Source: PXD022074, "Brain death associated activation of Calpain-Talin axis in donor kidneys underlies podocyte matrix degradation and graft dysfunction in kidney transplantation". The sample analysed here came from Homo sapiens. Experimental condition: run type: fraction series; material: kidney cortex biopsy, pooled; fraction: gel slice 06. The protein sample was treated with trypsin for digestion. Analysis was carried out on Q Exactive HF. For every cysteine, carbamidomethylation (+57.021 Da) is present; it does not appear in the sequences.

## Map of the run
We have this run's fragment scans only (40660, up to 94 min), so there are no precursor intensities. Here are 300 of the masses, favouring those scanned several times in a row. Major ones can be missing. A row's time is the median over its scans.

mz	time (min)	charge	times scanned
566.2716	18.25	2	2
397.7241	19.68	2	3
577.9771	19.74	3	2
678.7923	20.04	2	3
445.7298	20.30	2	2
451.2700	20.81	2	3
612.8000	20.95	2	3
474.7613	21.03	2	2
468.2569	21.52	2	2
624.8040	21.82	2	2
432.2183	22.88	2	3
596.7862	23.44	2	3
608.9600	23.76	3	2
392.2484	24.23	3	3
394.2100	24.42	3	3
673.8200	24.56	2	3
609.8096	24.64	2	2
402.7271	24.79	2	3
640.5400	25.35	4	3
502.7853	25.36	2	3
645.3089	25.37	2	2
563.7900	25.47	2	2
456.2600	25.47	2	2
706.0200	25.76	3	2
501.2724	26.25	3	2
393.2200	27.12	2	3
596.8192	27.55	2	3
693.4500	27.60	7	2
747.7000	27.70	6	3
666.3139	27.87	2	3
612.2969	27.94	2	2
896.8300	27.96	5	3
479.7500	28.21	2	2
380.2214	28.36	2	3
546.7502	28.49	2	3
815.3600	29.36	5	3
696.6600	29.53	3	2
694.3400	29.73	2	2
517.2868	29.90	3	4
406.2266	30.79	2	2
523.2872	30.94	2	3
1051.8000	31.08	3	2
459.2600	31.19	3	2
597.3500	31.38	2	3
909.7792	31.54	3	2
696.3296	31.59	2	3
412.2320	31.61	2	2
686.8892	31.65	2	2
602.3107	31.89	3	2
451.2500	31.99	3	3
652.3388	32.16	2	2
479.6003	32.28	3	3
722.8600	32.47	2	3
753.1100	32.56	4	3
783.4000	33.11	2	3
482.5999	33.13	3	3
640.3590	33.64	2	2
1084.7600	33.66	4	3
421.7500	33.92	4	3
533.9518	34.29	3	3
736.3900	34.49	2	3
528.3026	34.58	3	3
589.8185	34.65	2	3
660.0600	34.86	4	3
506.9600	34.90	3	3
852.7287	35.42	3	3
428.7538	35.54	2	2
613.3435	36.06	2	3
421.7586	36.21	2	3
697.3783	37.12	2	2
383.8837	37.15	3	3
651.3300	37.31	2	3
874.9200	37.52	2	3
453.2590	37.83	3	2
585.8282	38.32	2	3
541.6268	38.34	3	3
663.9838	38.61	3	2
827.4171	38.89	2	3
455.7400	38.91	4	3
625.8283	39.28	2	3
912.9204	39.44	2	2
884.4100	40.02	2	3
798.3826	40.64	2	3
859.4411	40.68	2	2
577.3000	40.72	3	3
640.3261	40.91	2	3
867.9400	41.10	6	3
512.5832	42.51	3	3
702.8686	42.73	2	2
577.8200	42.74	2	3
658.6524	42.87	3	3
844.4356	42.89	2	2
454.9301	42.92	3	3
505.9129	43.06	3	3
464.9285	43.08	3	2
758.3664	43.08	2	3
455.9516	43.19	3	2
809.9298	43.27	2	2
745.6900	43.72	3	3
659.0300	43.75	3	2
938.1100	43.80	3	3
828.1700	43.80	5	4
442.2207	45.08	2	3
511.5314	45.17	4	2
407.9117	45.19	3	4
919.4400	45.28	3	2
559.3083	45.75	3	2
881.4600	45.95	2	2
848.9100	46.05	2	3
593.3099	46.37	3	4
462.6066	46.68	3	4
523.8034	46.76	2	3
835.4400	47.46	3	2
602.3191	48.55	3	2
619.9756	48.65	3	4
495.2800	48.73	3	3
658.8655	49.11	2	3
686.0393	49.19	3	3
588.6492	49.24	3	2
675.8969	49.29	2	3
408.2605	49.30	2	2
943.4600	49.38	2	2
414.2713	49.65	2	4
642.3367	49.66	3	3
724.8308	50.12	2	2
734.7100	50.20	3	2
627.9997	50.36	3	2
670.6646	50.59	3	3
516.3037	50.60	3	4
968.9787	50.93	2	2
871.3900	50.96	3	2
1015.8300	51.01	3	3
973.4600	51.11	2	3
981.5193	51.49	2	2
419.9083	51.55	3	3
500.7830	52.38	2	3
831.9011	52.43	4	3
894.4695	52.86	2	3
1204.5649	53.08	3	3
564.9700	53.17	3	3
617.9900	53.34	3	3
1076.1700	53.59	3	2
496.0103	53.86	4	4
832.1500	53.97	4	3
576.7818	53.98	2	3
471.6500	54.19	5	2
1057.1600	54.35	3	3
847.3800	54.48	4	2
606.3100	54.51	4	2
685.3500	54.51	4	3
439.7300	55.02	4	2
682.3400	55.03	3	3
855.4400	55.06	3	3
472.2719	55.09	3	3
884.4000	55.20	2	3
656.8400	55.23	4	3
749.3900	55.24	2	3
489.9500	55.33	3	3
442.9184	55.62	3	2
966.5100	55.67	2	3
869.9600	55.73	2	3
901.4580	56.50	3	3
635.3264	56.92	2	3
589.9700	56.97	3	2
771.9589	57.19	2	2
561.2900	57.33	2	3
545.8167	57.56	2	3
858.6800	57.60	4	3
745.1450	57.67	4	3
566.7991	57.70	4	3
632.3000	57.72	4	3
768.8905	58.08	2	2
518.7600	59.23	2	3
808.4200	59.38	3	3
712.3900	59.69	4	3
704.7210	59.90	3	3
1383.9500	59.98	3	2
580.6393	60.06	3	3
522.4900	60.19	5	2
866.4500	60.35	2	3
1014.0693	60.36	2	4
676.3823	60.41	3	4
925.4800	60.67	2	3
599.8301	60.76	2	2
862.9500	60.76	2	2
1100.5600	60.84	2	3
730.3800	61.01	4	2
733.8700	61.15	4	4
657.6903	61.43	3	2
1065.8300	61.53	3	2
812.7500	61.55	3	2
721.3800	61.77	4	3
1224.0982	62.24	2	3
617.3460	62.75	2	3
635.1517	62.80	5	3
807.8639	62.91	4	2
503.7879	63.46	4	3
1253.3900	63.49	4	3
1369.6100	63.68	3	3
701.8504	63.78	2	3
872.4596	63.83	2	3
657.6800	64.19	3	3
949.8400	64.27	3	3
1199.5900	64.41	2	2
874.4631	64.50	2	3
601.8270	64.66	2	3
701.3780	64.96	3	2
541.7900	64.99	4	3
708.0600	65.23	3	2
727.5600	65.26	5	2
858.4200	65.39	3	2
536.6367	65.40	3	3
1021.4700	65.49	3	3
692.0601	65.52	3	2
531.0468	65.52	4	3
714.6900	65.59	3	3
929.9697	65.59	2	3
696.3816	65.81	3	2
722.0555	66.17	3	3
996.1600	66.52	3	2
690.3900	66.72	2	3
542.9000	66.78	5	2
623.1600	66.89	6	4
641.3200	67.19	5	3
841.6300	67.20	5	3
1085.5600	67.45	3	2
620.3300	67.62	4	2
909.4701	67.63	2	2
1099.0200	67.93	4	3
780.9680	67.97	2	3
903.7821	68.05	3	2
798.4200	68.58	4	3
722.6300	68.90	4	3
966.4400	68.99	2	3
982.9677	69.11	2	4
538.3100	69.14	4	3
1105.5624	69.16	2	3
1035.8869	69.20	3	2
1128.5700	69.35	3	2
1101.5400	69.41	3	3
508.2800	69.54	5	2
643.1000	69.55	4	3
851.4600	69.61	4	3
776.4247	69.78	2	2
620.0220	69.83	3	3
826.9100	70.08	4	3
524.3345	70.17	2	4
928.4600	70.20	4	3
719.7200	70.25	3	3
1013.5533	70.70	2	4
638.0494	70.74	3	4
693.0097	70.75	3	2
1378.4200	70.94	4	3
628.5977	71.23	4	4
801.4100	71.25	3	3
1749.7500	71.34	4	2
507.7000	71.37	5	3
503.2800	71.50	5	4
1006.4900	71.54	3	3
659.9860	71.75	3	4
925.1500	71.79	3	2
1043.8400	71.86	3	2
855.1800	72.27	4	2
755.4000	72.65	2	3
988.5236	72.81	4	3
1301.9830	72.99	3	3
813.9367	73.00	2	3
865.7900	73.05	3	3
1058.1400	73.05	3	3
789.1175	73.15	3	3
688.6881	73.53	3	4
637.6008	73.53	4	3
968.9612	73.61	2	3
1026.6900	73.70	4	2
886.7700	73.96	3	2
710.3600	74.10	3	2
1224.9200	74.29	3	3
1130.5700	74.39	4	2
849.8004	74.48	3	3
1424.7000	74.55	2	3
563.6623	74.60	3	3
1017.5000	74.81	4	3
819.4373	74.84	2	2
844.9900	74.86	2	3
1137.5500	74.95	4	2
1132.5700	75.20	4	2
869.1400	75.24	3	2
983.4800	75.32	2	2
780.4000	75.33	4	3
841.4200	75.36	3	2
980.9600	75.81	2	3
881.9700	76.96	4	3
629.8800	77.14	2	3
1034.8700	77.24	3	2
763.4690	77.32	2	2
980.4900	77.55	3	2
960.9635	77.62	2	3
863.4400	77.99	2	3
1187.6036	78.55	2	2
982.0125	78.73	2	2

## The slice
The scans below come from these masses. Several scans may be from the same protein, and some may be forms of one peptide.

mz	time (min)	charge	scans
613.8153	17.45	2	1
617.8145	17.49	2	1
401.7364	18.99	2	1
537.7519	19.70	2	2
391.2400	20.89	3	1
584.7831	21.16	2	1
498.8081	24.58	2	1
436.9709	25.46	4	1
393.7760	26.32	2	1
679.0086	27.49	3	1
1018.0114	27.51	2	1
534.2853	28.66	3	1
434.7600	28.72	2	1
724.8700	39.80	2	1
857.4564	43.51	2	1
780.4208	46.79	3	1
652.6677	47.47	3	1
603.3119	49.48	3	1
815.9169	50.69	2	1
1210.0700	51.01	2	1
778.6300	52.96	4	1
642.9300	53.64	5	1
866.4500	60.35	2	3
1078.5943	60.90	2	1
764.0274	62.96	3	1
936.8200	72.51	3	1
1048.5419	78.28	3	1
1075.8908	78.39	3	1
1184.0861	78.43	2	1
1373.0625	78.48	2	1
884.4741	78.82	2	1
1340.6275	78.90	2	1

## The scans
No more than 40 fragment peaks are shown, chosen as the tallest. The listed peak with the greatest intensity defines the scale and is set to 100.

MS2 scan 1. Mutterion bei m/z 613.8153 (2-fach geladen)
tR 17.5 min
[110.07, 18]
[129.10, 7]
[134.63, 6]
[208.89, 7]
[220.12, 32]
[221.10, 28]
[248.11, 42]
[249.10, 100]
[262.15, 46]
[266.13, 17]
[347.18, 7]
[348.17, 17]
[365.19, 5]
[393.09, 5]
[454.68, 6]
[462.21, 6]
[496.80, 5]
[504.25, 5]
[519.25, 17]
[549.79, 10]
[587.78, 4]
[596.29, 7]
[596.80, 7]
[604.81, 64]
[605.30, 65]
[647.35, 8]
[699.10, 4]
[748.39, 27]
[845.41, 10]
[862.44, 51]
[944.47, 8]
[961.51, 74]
Interpretation: QHVNTKQESR
Probability correct: 99%
Identified fragments: {"262.15": "y2", "519.25": "y4", "647.35": "y5", "748.39": "y6", "862.44": "y7", "961.51": "y8", "549.79": "y9^2", "266.13": "b2", "365.19": "b3", "845.41": "y7-17", "944.47": "y8-17", "248.11": "b2-18", "249.10": "b2-17", "347.18": "b3-18", "348.17": "b3-17", "462.21": "b4-17", "604.81": "p-18^2", "605.30": "p-17^2", "110.07": "H immonium"}

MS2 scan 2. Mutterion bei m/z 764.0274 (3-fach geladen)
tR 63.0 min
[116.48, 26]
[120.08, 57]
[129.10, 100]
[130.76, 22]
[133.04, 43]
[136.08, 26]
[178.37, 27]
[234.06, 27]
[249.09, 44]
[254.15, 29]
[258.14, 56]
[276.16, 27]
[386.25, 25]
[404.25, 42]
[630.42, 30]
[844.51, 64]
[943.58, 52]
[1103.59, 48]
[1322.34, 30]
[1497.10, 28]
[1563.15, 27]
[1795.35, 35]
Interpretation: TM(ox)M(ox)FSEDEALCVVDLLKEK
Probability correct: 90%
Identified fragments: {"276.16": "y2", "404.25": "y3", "630.42": "y5", "844.51": "y7", "943.58": "y8", "249.09": "b2", "129.10": "y1-18", "258.14": "y2-18", "120.08": "F immonium", "133.04": "C(cam) immonium"}

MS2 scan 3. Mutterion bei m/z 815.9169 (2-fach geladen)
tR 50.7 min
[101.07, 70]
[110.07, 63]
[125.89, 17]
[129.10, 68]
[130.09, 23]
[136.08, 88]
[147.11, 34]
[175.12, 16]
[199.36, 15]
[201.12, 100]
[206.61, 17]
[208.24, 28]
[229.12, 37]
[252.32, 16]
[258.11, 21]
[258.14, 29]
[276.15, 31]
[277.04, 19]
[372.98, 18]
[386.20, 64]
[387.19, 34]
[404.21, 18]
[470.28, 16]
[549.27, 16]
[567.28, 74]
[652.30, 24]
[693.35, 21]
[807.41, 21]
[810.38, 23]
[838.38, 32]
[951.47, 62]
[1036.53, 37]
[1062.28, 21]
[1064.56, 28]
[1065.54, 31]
Interpretation: DLQTHGWLLYQEK
Probability correct: 99%
Identified fragments: {"147.11": "y1", "276.15": "y2", "404.21": "y3", "567.28": "y4", "1036.53": "y8", "229.12": "b2", "652.30": "b6", "838.38": "b7", "951.47": "b8", "1064.56": "b9", "129.10": "y1-18", "130.09": "y1-17", "258.14": "y2-18", "386.20": "y3-18", "387.19": "y3-17", "549.27": "y4-18", "693.35": "y11-17^2", "201.12": "a2", "810.38": "a7", "807.41": "p-17^2", "258.11": "int. QE", "470.28": "int. GWLL", "101.07": "Q immonium", "110.07": "H immonium", "136.08": "Y immonium"}

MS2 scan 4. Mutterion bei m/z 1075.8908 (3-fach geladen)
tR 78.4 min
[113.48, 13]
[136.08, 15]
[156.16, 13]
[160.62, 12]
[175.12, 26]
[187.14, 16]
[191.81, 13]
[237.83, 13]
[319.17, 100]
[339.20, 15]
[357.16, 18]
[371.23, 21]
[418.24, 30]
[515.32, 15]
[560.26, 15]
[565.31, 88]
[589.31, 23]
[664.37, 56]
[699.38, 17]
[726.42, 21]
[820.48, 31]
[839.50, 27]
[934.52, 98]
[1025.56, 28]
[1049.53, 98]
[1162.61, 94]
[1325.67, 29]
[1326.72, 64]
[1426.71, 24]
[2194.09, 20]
Interpretation: DLRVELLGETSIAECLTYLDNGVVFVGSR
Probability correct: 99%
Identified fragments: {"175.12": "y1", "319.17": "y3", "418.24": "y4", "565.31": "y5", "664.37": "y6", "820.48": "y8", "934.52": "y9", "1049.53": "y10", "1162.61": "y11", "1325.67": "y12", "1426.71": "y13", "726.42": "b6", "839.50": "b7", "1025.56": "b9", "1326.72": "b12", "699.38": "b13^2", "136.08": "Y immonium"}

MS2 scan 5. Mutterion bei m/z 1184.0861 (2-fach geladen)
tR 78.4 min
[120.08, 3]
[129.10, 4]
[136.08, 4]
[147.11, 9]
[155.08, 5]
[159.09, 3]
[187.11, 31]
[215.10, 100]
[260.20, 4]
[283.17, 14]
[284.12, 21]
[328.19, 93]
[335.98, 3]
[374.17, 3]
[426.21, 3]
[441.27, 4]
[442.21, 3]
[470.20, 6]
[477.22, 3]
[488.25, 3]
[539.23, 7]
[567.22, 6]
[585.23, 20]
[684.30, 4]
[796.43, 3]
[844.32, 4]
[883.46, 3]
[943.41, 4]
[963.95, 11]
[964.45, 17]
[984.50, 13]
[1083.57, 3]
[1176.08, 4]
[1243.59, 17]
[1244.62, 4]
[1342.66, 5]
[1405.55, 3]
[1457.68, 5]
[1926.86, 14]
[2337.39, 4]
Interpretation: DVLLPGEWDVCVTSYEMLIK
Probability correct: 99%
Identified fragments: {"147.11": "y1", "260.20": "y2", "796.43": "y6", "883.46": "y7", "984.50": "y8", "1083.57": "y9", "1243.59": "y10", "1342.66": "y11", "1457.68": "y12", "1926.86": "y16", "963.95": "y16^2", "215.10": "b2", "328.19": "b3", "441.27": "b4", "129.10": "y1-18", "187.11": "a2", "155.08": "int. PG", "284.12": "int. PGE", "470.20": "int. PGEW", "585.23": "int. PGEWD", "684.30": "int. PGEWDV", "136.08": "Y immonium", "159.09": "W immonium", "964.45": "y16^2 13C"}

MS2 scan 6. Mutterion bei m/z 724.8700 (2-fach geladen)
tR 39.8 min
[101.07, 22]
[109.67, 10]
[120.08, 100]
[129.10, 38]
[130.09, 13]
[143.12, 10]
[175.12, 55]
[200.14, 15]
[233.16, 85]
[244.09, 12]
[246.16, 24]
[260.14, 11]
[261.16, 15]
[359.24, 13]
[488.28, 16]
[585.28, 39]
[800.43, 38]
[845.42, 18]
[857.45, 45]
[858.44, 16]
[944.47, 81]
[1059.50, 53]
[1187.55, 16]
Interpretation: no reliable match

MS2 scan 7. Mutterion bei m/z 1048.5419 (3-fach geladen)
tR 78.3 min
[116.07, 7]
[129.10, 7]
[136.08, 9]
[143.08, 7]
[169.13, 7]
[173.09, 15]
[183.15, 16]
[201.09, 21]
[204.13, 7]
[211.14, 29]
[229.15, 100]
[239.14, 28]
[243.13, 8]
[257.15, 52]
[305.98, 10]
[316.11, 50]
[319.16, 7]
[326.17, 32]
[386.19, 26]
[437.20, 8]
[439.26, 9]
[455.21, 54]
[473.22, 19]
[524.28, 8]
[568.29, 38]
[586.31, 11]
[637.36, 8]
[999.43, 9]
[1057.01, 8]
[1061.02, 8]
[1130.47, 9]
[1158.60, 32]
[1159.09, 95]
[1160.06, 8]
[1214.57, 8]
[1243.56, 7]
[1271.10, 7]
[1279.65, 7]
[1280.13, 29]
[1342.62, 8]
Interpretation: (ac)-TIESILEPVAQQISHLVIMHEEGEVDGK
Probability correct: 40%
Identified fragments: {"204.13": "y2", "319.16": "y3", "999.43": "y9", "1130.47": "y10", "1243.56": "y11", "1342.62": "y12", "1279.65": "y23^2", "257.15": "b2", "386.19": "b3", "473.22": "b4", "586.31": "b5", "129.10": "y1-18", "239.14": "b2-18", "455.21": "b4-18", "568.29": "b5-18", "116.07": "a1", "229.15": "a2", "243.13": "int. IE", "316.11": "int. EEG", "326.17": "int. EPV", "524.28": "int. PVAQQ"}

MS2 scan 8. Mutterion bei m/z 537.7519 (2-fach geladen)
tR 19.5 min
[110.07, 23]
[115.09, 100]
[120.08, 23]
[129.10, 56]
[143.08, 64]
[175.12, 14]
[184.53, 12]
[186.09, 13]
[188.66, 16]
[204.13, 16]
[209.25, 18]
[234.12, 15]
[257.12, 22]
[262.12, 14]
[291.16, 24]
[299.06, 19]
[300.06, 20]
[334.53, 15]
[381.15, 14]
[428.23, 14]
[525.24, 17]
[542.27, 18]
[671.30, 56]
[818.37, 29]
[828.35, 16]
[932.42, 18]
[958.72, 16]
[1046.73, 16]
Interpretation: AANFENHSGK
Probability correct: 99%
Identified fragments: {"204.13": "y2", "291.16": "y3", "428.23": "y4", "542.27": "y5", "671.30": "y6", "818.37": "y7", "932.42": "y8", "143.08": "b2", "257.12": "b3", "129.10": "y1-18", "525.24": "y5-17", "115.09": "a2", "186.09": "int. AN", "381.15": "int. ENH", "110.07": "H immonium", "120.08": "F immonium"}

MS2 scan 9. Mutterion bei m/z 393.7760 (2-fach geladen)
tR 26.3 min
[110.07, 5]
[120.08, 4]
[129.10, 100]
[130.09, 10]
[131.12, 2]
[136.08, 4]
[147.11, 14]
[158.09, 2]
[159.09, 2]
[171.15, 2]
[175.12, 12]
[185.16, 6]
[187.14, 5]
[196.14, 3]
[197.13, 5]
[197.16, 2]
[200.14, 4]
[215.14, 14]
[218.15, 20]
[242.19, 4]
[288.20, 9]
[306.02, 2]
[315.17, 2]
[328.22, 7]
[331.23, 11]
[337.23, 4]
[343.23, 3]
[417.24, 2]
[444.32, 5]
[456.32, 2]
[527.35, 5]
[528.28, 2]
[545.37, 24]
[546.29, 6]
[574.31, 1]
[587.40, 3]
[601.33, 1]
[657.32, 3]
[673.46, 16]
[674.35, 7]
Interpretation: IKTLIAK
Probability correct: 99%
Identified fragments: {"147.11": "y1", "218.15": "y2", "331.23": "y3", "444.32": "y4", "545.37": "y5", "673.46": "y6", "337.23": "y6^2", "242.19": "b2", "343.23": "b3", "456.32": "b4", "129.10": "y1-18", "130.09": "y1-17", "200.14": "y2-18", "527.35": "y5-18", "328.22": "int. TLI"}

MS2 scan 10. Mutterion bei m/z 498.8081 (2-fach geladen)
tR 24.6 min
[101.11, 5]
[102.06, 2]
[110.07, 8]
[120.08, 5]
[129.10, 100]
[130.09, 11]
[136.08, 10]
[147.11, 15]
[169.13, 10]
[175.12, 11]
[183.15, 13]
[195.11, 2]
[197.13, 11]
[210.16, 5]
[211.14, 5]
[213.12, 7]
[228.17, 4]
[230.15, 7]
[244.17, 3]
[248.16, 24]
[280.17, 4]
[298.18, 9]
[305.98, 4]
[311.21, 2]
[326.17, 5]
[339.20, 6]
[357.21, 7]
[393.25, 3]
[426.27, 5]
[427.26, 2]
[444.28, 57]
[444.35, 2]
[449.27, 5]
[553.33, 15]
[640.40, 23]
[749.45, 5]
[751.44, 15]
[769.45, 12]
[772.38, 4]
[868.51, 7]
Interpretation: KVEPVPVTK
Probability correct: 99%
Identified fragments: {"147.11": "y1", "248.16": "y2", "444.28": "y4", "640.40": "y6", "769.45": "y7", "868.51": "y8", "228.17": "b2", "357.21": "b3", "553.33": "b5", "749.45": "b7", "129.10": "y1-18", "130.09": "y1-17", "230.15": "y2-18", "426.27": "y4-18", "427.26": "y4-17", "751.44": "y7-18", "210.16": "b2-18", "211.14": "b2-17", "339.20": "b3-18", "101.11": "a1", "169.13": "int. PV-28", "197.13": "int. PV", "280.17": "int. PVT-18", "298.18": "int. PVT", "326.17": "int. VEP", "393.25": "int. PVPV", "102.06": "E immonium"}

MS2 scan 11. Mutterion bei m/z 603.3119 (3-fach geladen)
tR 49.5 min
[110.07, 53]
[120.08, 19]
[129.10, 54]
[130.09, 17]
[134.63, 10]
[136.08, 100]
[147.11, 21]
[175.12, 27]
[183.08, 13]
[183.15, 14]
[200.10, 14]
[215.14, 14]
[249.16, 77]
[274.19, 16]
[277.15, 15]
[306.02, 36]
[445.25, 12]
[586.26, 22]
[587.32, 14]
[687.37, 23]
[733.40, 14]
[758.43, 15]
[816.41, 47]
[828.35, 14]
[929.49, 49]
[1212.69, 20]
Interpretation: no reliable match

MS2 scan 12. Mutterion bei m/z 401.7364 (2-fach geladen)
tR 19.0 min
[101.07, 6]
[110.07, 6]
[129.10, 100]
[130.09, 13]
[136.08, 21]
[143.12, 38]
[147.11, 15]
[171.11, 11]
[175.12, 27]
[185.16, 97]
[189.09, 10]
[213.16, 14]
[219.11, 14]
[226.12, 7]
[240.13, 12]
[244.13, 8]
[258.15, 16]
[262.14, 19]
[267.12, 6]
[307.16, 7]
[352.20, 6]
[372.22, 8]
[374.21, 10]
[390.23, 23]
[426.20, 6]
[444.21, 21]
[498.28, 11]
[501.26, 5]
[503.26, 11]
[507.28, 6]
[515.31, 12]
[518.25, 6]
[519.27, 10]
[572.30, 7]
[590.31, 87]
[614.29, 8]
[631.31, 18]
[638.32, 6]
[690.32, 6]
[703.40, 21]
Interpretation: VIAEKDK
Probability correct: 99%
Identified fragments: {"147.11": "y1", "262.14": "y2", "390.23": "y3", "519.27": "y4", "590.31": "y5", "703.40": "y6", "352.20": "y6^2", "213.16": "b2", "129.10": "y1-18", "130.09": "y1-17", "244.13": "y2-18", "372.22": "y3-18", "501.26": "y4-18", "572.30": "y5-18", "185.16": "a2", "444.21": "int. AEKD"}

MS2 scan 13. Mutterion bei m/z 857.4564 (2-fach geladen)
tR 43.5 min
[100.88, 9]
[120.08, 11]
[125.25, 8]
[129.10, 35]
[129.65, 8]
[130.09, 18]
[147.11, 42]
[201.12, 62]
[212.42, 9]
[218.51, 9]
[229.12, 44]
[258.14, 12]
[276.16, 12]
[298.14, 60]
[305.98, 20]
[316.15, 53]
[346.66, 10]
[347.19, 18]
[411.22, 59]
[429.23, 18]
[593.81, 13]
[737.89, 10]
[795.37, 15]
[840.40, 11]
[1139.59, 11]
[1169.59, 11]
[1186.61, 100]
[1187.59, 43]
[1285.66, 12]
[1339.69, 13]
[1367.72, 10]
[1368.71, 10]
Interpretation: DISLVPTRQEVEAEK
Probability correct: 99%
Identified fragments: {"147.11": "y1", "276.16": "y2", "347.19": "y3", "1186.61": "y10", "593.81": "y10^2", "1285.66": "y11", "229.12": "b2", "316.15": "b3", "429.23": "b4", "1139.59": "b10", "1367.72": "b12", "129.10": "y1-18", "130.09": "y1-17", "258.14": "y2-18", "1169.59": "y10-17", "298.14": "b3-18", "411.22": "b4-18", "201.12": "a2"}

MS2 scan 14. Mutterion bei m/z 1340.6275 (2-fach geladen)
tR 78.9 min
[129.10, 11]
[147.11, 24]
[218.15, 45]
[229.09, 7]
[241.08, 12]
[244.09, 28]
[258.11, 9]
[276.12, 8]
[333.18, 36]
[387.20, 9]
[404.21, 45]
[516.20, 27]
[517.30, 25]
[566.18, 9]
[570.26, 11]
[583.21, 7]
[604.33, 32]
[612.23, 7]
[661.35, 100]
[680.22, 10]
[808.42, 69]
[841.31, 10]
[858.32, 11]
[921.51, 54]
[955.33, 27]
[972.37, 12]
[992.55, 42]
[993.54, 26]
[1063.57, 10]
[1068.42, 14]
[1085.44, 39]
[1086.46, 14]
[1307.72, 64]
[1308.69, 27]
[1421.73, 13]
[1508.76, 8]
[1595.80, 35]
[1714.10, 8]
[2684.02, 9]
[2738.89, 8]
Interpretation: (ac)-TDQENNNNISSNPFAALFGSLADAK
Probability correct: 99%
Identified fragments: {"147.11": "y1", "218.15": "y2", "333.18": "y3", "404.21": "y4", "517.30": "y5", "604.33": "y6", "661.35": "y7", "808.42": "y8", "921.51": "y9", "992.55": "y10", "1063.57": "y11", "1307.72": "y13", "1421.73": "y14", "1508.76": "y15", "1595.80": "y16", "516.20": "b4", "858.32": "b7", "972.37": "b8", "1085.44": "b9", "129.10": "y1-18", "241.08": "b2-18", "612.23": "b5-18", "841.31": "b7-17", "955.33": "b8-17", "1068.42": "b9-17", "229.09": "int. NN", "244.09": "int. DQ", "258.11": "int. QE", "387.20": "int. PFAA"}

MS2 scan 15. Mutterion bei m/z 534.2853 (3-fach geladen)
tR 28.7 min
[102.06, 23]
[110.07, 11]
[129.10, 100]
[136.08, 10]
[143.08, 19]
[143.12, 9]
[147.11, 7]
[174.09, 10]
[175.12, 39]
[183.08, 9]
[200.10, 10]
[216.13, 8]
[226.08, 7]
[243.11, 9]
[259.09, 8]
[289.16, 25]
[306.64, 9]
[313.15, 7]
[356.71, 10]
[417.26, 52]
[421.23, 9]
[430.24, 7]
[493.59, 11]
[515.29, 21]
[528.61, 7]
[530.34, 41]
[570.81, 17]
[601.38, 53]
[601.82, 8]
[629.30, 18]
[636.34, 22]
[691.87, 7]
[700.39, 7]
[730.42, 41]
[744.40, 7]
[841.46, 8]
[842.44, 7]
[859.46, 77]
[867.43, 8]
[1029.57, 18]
Interpretation: NSKNQGIEEALKNR
Probability correct: 99%
Identified fragments: {"175.12": "y1", "289.16": "y2", "417.26": "y3", "530.34": "y4", "601.38": "y5", "730.42": "y6", "859.46": "y7", "430.24": "y7^2", "1029.57": "y9", "515.29": "y9^2", "636.34": "y11^2", "700.39": "y12^2", "629.30": "b6", "356.71": "y6-18^2", "841.46": "y7-18", "842.44": "y7-17", "421.23": "y7-18^2", "570.81": "y10-17^2", "691.87": "y12-17^2", "313.15": "b3-17", "306.64": "b6-17^2", "174.09": "a2", "528.61": "p-17^3", "216.13": "int. SK", "243.11": "int. NQ", "259.09": "int. EE", "102.06": "E immonium"}

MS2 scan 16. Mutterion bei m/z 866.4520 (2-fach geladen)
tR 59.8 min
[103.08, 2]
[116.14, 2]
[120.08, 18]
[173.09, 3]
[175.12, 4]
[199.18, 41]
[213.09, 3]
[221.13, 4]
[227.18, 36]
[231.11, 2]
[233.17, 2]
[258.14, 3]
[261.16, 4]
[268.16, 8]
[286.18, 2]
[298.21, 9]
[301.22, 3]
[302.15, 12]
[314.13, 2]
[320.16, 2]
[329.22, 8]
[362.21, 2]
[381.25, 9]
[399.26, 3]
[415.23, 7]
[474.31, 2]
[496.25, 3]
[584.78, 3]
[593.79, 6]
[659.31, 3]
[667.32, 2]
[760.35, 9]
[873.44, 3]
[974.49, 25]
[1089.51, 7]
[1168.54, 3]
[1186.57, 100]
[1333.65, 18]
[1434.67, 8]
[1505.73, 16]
Interpretation: LIATFPDTLTYSAYR
Probability correct: 99%
Identified fragments: {"175.12": "y1", "496.25": "y4", "659.31": "y5", "760.35": "y6", "873.44": "y7", "974.49": "y8", "1089.51": "y9", "1186.57": "y10", "593.79": "y10^2", "1333.65": "y11", "667.32": "y11^2", "1434.67": "y12", "1505.73": "y13", "227.18": "b2", "298.21": "b3", "399.26": "b4", "1168.54": "y10-18", "584.78": "y10-18^2", "381.25": "b4-18", "199.18": "a2", "173.09": "int. AT", "213.09": "int. PD", "268.16": "int. IAT-18", "286.18": "int. IAT", "302.15": "int. ATF-18", "314.13": "int. PDT", "320.16": "int. ATF", "120.08": "F immonium"}

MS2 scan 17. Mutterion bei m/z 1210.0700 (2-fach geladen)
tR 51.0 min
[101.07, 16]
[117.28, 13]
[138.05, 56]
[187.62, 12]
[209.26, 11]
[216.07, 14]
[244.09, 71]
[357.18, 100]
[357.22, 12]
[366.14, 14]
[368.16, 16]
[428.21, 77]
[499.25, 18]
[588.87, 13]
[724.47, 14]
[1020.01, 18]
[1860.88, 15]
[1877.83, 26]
Interpretation: DQIAIPEDTPENTETASVCTKV via the M+1 peak
Probability correct: 60%
Identified fragments: {"1877.83": "y17", "244.09": "b2", "357.18": "b3", "428.21": "b4", "101.07": "Q immonium"}

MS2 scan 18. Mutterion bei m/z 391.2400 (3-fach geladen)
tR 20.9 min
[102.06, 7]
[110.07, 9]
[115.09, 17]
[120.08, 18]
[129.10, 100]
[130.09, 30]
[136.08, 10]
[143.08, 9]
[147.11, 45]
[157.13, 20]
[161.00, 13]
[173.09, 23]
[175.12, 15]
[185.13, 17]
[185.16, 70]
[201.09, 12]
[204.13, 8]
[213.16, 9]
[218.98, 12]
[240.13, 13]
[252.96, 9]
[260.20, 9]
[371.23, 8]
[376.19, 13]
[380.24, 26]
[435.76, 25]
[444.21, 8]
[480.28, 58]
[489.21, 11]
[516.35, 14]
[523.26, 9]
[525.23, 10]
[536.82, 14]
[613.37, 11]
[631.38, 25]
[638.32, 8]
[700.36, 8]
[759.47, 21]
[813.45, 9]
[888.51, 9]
Relative to scan 12, the neutral mass is about 369.24 Da heavier. Shared peaks include scan 12's b2 and y1. Shifted by that mass, divided by the ion's charge: that scan's y2 to 631.38 (y5 here), y3 to 759.47 (y6 here), y4 to 888.51 (y7 here), y6^2 to 536.82 (y9^2 here).
Interpretation: VIAEKDKQIK
Probability correct: 99%
Identified fragments: {"147.11": "y1", "260.20": "y2", "516.35": "y4", "631.38": "y5", "759.47": "y6", "380.24": "y6^2", "888.51": "y7", "480.28": "y8^2", "536.82": "y9^2", "213.16": "b2", "129.10": "y1-18", "130.09": "y1-17", "371.23": "y3-17", "613.37": "y5-18", "435.76": "y7-18^2", "185.16": "a2", "157.13": "int. IA-28", "173.09": "int. AE-28", "185.13": "int. IA", "201.09": "int. AE", "444.21": "int. AEKD", "102.06": "E immonium"}

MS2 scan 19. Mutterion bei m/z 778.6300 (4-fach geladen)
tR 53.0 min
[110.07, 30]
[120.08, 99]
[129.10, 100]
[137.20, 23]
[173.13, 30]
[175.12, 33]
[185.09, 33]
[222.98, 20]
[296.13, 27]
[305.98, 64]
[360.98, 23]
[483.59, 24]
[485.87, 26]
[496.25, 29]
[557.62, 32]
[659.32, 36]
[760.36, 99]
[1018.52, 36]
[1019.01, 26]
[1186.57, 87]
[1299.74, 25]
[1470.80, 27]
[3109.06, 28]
Interpretation: N(deam)PTKDGDDAHEAKLIATFPDTLTYSAYR
Probability correct: 30%
Alternatives: NPTKDGDDAHEAKLIATFPDTLTYSAYR via the M+1 peak - 25%
Either deamidation, or the instrument picked a heavier isotope.
Identified fragments, taking the likeliest candidate: {"175.12": "y1", "496.25": "y4", "659.32": "y5", "760.36": "y6", "1186.57": "y10", "296.13": "b3-18", "185.09": "a2", "110.07": "H immonium", "120.08": "F immonium"}

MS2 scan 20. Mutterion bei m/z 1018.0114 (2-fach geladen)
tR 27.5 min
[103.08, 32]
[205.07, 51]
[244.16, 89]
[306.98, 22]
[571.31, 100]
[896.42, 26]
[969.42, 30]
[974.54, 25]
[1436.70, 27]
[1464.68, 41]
Interpretation: TQHETTRDPSTPLPTEPK
Probability correct: 60%
Identified fragments: {"244.16": "y2", "571.31": "y5", "969.42": "b8", "1464.68": "b13", "896.42": "b16^2", "1436.70": "a13"}

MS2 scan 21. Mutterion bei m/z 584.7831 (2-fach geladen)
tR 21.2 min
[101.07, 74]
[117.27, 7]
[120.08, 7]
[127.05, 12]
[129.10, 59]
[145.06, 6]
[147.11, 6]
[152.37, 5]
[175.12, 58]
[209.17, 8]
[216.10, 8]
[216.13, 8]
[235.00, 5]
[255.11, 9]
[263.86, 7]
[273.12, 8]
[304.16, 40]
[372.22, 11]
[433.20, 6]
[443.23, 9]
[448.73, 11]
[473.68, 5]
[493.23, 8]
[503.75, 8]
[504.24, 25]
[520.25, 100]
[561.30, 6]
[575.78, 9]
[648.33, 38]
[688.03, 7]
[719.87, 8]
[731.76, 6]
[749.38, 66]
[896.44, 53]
Interpretation: GSQFTSKEER
Probability correct: 99%
Identified fragments: {"175.12": "y1", "304.16": "y2", "433.20": "y3", "561.30": "y4", "648.33": "y5", "749.38": "y6", "896.44": "y7", "448.73": "y7^2", "145.06": "b2", "273.12": "b3", "503.75": "y8-18^2", "504.24": "y8-17^2", "127.05": "b2-18", "255.11": "b3-18", "575.78": "p-18^2", "216.10": "int. SQ", "216.13": "int. SK", "101.07": "Q immonium", "120.08": "F immonium"}

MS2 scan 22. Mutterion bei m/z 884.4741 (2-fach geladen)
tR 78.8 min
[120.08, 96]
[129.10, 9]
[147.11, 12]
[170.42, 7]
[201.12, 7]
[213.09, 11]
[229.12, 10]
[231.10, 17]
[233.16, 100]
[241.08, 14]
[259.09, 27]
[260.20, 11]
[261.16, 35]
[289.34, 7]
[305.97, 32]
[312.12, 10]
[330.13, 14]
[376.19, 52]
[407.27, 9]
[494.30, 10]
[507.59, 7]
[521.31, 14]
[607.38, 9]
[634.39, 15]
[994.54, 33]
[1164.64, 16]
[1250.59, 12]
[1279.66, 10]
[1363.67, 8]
Interpretation: FIDLDGLSCILNFLK
Probability correct: 99%
Identified fragments: {"147.11": "y1", "260.20": "y2", "407.27": "y3", "521.31": "y4", "634.39": "y5", "994.54": "y8", "1164.64": "y10", "1279.66": "y11", "261.16": "b2", "376.19": "b3", "129.10": "y1-18", "233.16": "a2", "201.12": "int. LS", "229.12": "int. ID", "120.08": "F immonium"}

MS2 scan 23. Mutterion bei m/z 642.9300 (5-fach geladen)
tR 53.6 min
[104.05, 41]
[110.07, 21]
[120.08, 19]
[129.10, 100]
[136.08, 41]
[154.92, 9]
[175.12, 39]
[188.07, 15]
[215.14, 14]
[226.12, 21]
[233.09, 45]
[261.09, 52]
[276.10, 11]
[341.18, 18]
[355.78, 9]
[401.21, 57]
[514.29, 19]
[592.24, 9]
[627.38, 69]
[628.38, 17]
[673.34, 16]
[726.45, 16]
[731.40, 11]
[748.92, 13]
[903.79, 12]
Interpretation: MELEPQHYDVDINKELSTPDKVLIPER via the M+2 peak
Probability correct: 65%
Alternatives: MELEPQHYDVDIN(deam)KELSTPDKVLIPER via the M+1 peak - 20%; MELEPQ(deam)HYDVDINKELSTPDKVLIPER via the M+1 peak - 5%
Either deamidation, or the instrument picked a heavier isotope.
Identified fragments, taking the likeliest candidate: {"175.12": "y1", "401.21": "y3", "514.29": "y4", "627.38": "y5", "726.45": "y6", "748.92": "y13^2", "261.09": "b2", "233.09": "a2", "226.12": "int. PQ", "341.18": "int. PDK", "104.05": "M immonium", "110.07": "H immonium", "136.08": "Y immonium"}

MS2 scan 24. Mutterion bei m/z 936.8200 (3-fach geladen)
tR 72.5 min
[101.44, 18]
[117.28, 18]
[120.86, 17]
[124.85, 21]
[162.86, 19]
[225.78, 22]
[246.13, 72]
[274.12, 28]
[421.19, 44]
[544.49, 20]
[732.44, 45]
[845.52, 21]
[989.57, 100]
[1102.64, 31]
Interpretation: CLFYYKDEKEESILGSIPLLSFR via the M+1 peak
Probability correct: 60%
Identified fragments: {"732.44": "y6", "845.52": "y7", "989.57": "y9", "274.12": "b2", "421.19": "b3", "246.13": "a2"}

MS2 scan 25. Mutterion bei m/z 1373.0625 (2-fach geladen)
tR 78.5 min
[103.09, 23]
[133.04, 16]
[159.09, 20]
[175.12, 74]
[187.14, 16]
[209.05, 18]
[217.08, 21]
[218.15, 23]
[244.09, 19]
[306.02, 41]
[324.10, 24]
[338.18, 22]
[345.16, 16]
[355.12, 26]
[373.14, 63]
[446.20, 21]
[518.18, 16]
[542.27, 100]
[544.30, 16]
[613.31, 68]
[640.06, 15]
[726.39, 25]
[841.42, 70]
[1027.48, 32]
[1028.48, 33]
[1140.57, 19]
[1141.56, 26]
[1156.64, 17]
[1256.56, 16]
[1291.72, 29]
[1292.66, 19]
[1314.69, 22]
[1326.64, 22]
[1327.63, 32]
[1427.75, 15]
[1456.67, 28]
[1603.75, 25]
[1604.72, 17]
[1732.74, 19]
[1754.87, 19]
Interpretation: unknown

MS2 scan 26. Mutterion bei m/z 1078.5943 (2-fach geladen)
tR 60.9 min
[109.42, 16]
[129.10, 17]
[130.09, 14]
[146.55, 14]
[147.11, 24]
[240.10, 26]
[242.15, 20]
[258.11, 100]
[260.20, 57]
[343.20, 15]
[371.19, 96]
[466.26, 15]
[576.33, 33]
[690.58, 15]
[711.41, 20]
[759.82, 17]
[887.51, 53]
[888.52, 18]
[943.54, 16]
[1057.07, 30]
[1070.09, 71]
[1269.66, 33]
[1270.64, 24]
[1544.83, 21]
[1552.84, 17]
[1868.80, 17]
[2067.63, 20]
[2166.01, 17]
Interpretation: (ac)-TNLLQVCERIPTISTQLK
Probability correct: 40%
Identified fragments: {"147.11": "y1", "260.20": "y2", "576.33": "y5", "887.51": "y8", "1544.83": "y13", "258.11": "b2", "371.19": "b3", "711.41": "b6", "1269.66": "b10", "129.10": "y1-18", "130.09": "y1-17", "240.10": "b2-18", "466.26": "b4-18", "343.20": "a3", "1070.09": "p-17^2", "242.15": "int. LQ"}

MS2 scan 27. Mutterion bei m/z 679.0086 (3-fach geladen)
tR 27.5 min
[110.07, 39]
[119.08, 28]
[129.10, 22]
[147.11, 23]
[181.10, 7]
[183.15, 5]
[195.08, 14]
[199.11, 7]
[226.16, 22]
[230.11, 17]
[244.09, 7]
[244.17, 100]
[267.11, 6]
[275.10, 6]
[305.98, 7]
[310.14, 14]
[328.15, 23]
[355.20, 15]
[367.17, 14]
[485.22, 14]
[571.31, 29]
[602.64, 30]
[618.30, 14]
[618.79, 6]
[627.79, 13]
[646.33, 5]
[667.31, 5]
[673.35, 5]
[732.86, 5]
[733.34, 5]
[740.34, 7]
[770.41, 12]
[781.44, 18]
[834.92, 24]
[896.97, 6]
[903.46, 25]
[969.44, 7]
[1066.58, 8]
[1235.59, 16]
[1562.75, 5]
Interpretation: TQHETTRDPSTPLPTEPK
Probability correct: 90%
Identified fragments: {"147.11": "y1", "244.17": "y2", "571.31": "y5", "781.44": "y7", "1066.58": "y10", "770.41": "y14^2", "834.92": "y15^2", "903.46": "y16^2", "602.64": "y16^3", "230.11": "b2", "367.17": "b3", "969.44": "b8", "485.22": "b8^2", "627.79": "b11^2", "732.86": "b13^2", "129.10": "y1-18", "226.16": "y2-18", "355.20": "y3-18", "618.79": "b11-18^2", "667.31": "b12-18^2", "181.10": "int. TP-18", "199.11": "int. TP", "267.11": "int. HE", "310.14": "int. PTE-18", "328.15": "int. PTE", "110.07": "H immonium"}

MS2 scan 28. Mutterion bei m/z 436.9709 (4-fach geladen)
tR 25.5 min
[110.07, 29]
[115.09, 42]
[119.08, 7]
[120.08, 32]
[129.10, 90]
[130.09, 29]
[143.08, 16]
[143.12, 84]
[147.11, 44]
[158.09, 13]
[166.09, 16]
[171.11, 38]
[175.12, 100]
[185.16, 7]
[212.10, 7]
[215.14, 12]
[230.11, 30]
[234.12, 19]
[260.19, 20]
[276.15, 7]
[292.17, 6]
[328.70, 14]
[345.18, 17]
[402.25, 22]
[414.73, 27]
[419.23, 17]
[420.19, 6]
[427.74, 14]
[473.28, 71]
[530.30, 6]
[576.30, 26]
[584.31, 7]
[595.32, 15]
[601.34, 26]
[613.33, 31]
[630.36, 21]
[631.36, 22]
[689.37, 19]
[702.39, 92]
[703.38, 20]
Interpretation: AANFENHSGKLGATAEK
Probability correct: 90%
Identified fragments: {"147.11": "y1", "276.15": "y2", "576.30": "y6", "292.17": "y9^3", "143.08": "b2", "129.10": "y1-18", "130.09": "y1-17", "115.09": "a2", "212.10": "int. GAT-18", "230.11": "int. GAT", "110.07": "H immonium", "120.08": "F immonium"}

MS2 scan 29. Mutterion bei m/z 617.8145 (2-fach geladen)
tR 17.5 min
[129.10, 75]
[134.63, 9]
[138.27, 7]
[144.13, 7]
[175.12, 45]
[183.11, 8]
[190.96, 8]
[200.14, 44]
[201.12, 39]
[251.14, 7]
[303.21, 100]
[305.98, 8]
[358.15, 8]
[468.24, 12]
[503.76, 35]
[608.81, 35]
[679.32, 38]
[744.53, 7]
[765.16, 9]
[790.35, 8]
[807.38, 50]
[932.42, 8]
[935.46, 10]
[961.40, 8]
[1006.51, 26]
Interpretation: EVAKQCTDKR
Probability correct: 99%
Identified fragments: {"175.12": "y1", "303.21": "y2", "679.32": "y5", "807.38": "y6", "935.46": "y7", "468.24": "y7^2", "1006.51": "y8", "503.76": "y8^2", "932.42": "b8", "790.35": "y6-17", "201.12": "a2", "608.81": "p-18^2", "200.14": "int. AK"}

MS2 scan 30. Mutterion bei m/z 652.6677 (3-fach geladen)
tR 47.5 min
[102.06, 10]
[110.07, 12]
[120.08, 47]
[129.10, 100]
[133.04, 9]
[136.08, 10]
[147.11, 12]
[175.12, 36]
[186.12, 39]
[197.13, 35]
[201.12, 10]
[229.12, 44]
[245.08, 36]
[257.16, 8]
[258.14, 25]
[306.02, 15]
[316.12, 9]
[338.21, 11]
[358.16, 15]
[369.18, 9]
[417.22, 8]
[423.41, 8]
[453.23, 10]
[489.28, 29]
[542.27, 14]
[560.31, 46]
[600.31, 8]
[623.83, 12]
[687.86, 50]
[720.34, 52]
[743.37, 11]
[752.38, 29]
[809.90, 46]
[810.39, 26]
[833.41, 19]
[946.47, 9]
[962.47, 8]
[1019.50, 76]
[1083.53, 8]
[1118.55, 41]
Interpretation: (pyro)-QILDEAGKVGELCAGKER
Probability correct: 99%
Identified fragments: {"175.12": "y1", "489.28": "y4", "560.31": "y5", "720.34": "y6", "417.22": "y7^2", "962.47": "y8", "1019.50": "y9", "1118.55": "y10", "623.83": "y11^2", "687.86": "y13^2", "752.38": "y14^2", "809.90": "y15^2", "338.21": "b3", "453.23": "b4", "743.37": "y14-18^2", "197.13": "a2", "186.12": "int. GK", "201.12": "int. LD-28", "229.12": "int. LD", "245.08": "int. DE", "257.16": "int. AGK", "258.14": "int. KE", "358.16": "int. LDE", "102.06": "E immonium", "133.04": "C(cam) immonium"}

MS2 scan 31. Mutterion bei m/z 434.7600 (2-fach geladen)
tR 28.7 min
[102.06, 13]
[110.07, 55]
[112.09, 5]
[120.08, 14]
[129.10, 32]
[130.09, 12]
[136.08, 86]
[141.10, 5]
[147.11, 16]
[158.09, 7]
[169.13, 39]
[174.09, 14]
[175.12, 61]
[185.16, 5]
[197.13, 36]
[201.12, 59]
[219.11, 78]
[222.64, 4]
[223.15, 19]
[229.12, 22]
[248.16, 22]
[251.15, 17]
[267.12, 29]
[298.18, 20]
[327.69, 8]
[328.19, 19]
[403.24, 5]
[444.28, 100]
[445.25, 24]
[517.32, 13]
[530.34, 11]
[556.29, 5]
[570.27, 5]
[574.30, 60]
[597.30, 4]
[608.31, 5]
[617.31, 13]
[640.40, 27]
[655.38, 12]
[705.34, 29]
Relative to scan 10, the neutral mass is about 128.10 Da lighter. The peaks in common include that scan's y1, y2, y4 and y6. Shifted by that mass: scan 10's b3 to 229.12 (b2 here).
Interpretation: VEPVPVTK
Probability correct: 95%
Identified fragments: {"147.11": "y1", "248.16": "y2", "444.28": "y4", "222.64": "y4^2", "640.40": "y6", "229.12": "b2", "129.10": "y1-18", "130.09": "y1-17", "201.12": "a2", "298.18": "a3", "102.06": "E immonium"}

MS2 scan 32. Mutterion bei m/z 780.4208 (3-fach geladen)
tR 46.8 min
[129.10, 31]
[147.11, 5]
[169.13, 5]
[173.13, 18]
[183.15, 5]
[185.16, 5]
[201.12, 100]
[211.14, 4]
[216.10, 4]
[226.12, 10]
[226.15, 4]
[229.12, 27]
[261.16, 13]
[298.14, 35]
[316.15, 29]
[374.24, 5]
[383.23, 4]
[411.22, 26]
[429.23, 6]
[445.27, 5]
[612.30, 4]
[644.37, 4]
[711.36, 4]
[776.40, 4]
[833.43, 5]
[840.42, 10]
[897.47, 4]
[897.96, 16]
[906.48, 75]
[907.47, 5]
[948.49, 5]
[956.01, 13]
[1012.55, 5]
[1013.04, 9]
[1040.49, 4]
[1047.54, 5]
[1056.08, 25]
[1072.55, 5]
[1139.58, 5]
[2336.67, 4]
Against scan 13, the neutral mass is about 625.34 Da heavier. Shared peaks include scan 13's b2, b3, b4, b10 and y1. Shifted by that mass, divided by the ion's charge: scan 13's y10^2 to 906.48 (y16^2 here).
Interpretation: DISLVPTRQEVEAEKQAALNK
Probability correct: 99%
Identified fragments: {"147.11": "y1", "261.16": "y2", "374.24": "y3", "445.27": "y4", "644.37": "y6", "906.48": "y16^2", "956.01": "y17^2", "1012.55": "y18^2", "1056.08": "y19^2", "229.12": "b2", "316.15": "b3", "429.23": "b4", "1139.58": "b10", "129.10": "y1-18", "897.47": "y16-18^2", "897.96": "y16-17^2", "298.14": "b3-18", "411.22": "b4-18", "711.36": "b13-17^2", "201.12": "a2", "612.30": "int. PTRQE", "1013.04": "y18^2 13C"}

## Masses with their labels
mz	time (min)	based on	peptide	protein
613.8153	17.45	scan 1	QHVNTKQESR	ITGA6
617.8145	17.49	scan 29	EVAKQCTDKR	VCL
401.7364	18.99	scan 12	VIAEKDK	KTN1 (or a close relative)
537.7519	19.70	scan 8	AANFENHSGK	VCL
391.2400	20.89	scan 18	VIAEKDKQIK	KTN1
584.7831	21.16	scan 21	GSQFTSKEER	SMC3
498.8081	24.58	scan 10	KVEPVPVTK	KTN1
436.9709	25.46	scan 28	AANFENHSGKLGATAEK	VCL
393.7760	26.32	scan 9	IKTLIAK	PLEKHA6
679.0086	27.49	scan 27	TQHETTRDPSTPLPTEPK	SLC23A1
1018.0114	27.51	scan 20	TQHETTRDPSTPLPTEPK (uncertain)	SLC23A1, if the peptide is right
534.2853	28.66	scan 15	NSKNQGIEEALKNR	VCL
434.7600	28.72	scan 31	VEPVPVTK	KTN1
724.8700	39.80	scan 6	unassigned	-
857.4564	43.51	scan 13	DISLVPTRQEVEAEK	PLEKHA6
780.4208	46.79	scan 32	DISLVPTRQEVEAEKQAALNK	PLEKHA6
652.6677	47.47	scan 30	(pyro)-QILDEAGKVGELCAGKER	VCL
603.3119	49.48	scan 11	unassigned	-
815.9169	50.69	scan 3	DLQTHGWLLYQEK	DHX29
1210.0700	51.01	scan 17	DQIAIPEDTPENTETASVCTKV via the M+1 peak (uncertain)	SLC23A1, if the peptide is right
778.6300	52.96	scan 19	N(deam)PTKDGDDAHEAKLIATFPDTLTYSAYR (only a guess)	ITGA6, if the peptide is right
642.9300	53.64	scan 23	MELEPQHYDVDINKELSTPDKVLIPER via the M+2 peak (uncertain)	PLEKHA6
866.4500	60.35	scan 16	LIATFPDTLTYSAYR	ITGA6
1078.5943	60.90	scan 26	(ac)-TNLLQVCERIPTISTQLK (only a guess)	VCL, if the peptide is right
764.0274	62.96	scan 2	TM(ox)M(ox)FSEDEALCVVDLLKEK	KTN1
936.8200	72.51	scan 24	CLFYYKDEKEESILGSIPLLSFR via the M+1 peak (uncertain)	PLEKHA6, if the peptide is right
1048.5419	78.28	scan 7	(ac)-TIESILEPVAQQISHLVIMHEEGEVDGK (only a guess)	VCL, if the peptide is right
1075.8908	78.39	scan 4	DLRVELLGETSIAECLTYLDNGVVFVGSR	DDB1
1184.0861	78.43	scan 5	DVLLPGEWDVCVTSYEMLIK	SMARCA5
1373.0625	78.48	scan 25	unassigned	-
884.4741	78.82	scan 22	FIDLDGLSCILNFLK	DAAM1
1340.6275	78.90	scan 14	(ac)-TDQENNNNISSNPFAALFGSLADAK	UBE4A

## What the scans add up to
- Scans 1 and 16: 2 peptides of Integrin alpha-6 (ITGA6, P23229). These scans cover residues 139-148 and 739-753 of its 1130 residues. Scan 19 may belong here too.
- Scans 2, 10, 12, 18 and 31: 5 peptides of Kinectin (KTN1, Q86UP2). These scans cover residues 142-150, 293-311 and 608-617 of its 1357 residues. 1 of the peptides could also come from a close relative.
- Scans 8, 15, 28, 29 and 30: 5 peptides of Vinculin (VCL, P18206). These scans cover residues 217-230, 301-318, 630-646 and 1035-1044 of its 1134 residues. Scans 7 and 26 may belong here too.
- Scans 9, 13, 23 and 32: 4 peptides of Pleckstrin homology domain-containing family A member 6 (PLEKHA6, Q9Y2H5). These scans cover residues 747-767, 903-929 and 954-960 of its 1048 residues. Scan 24 may belong here too.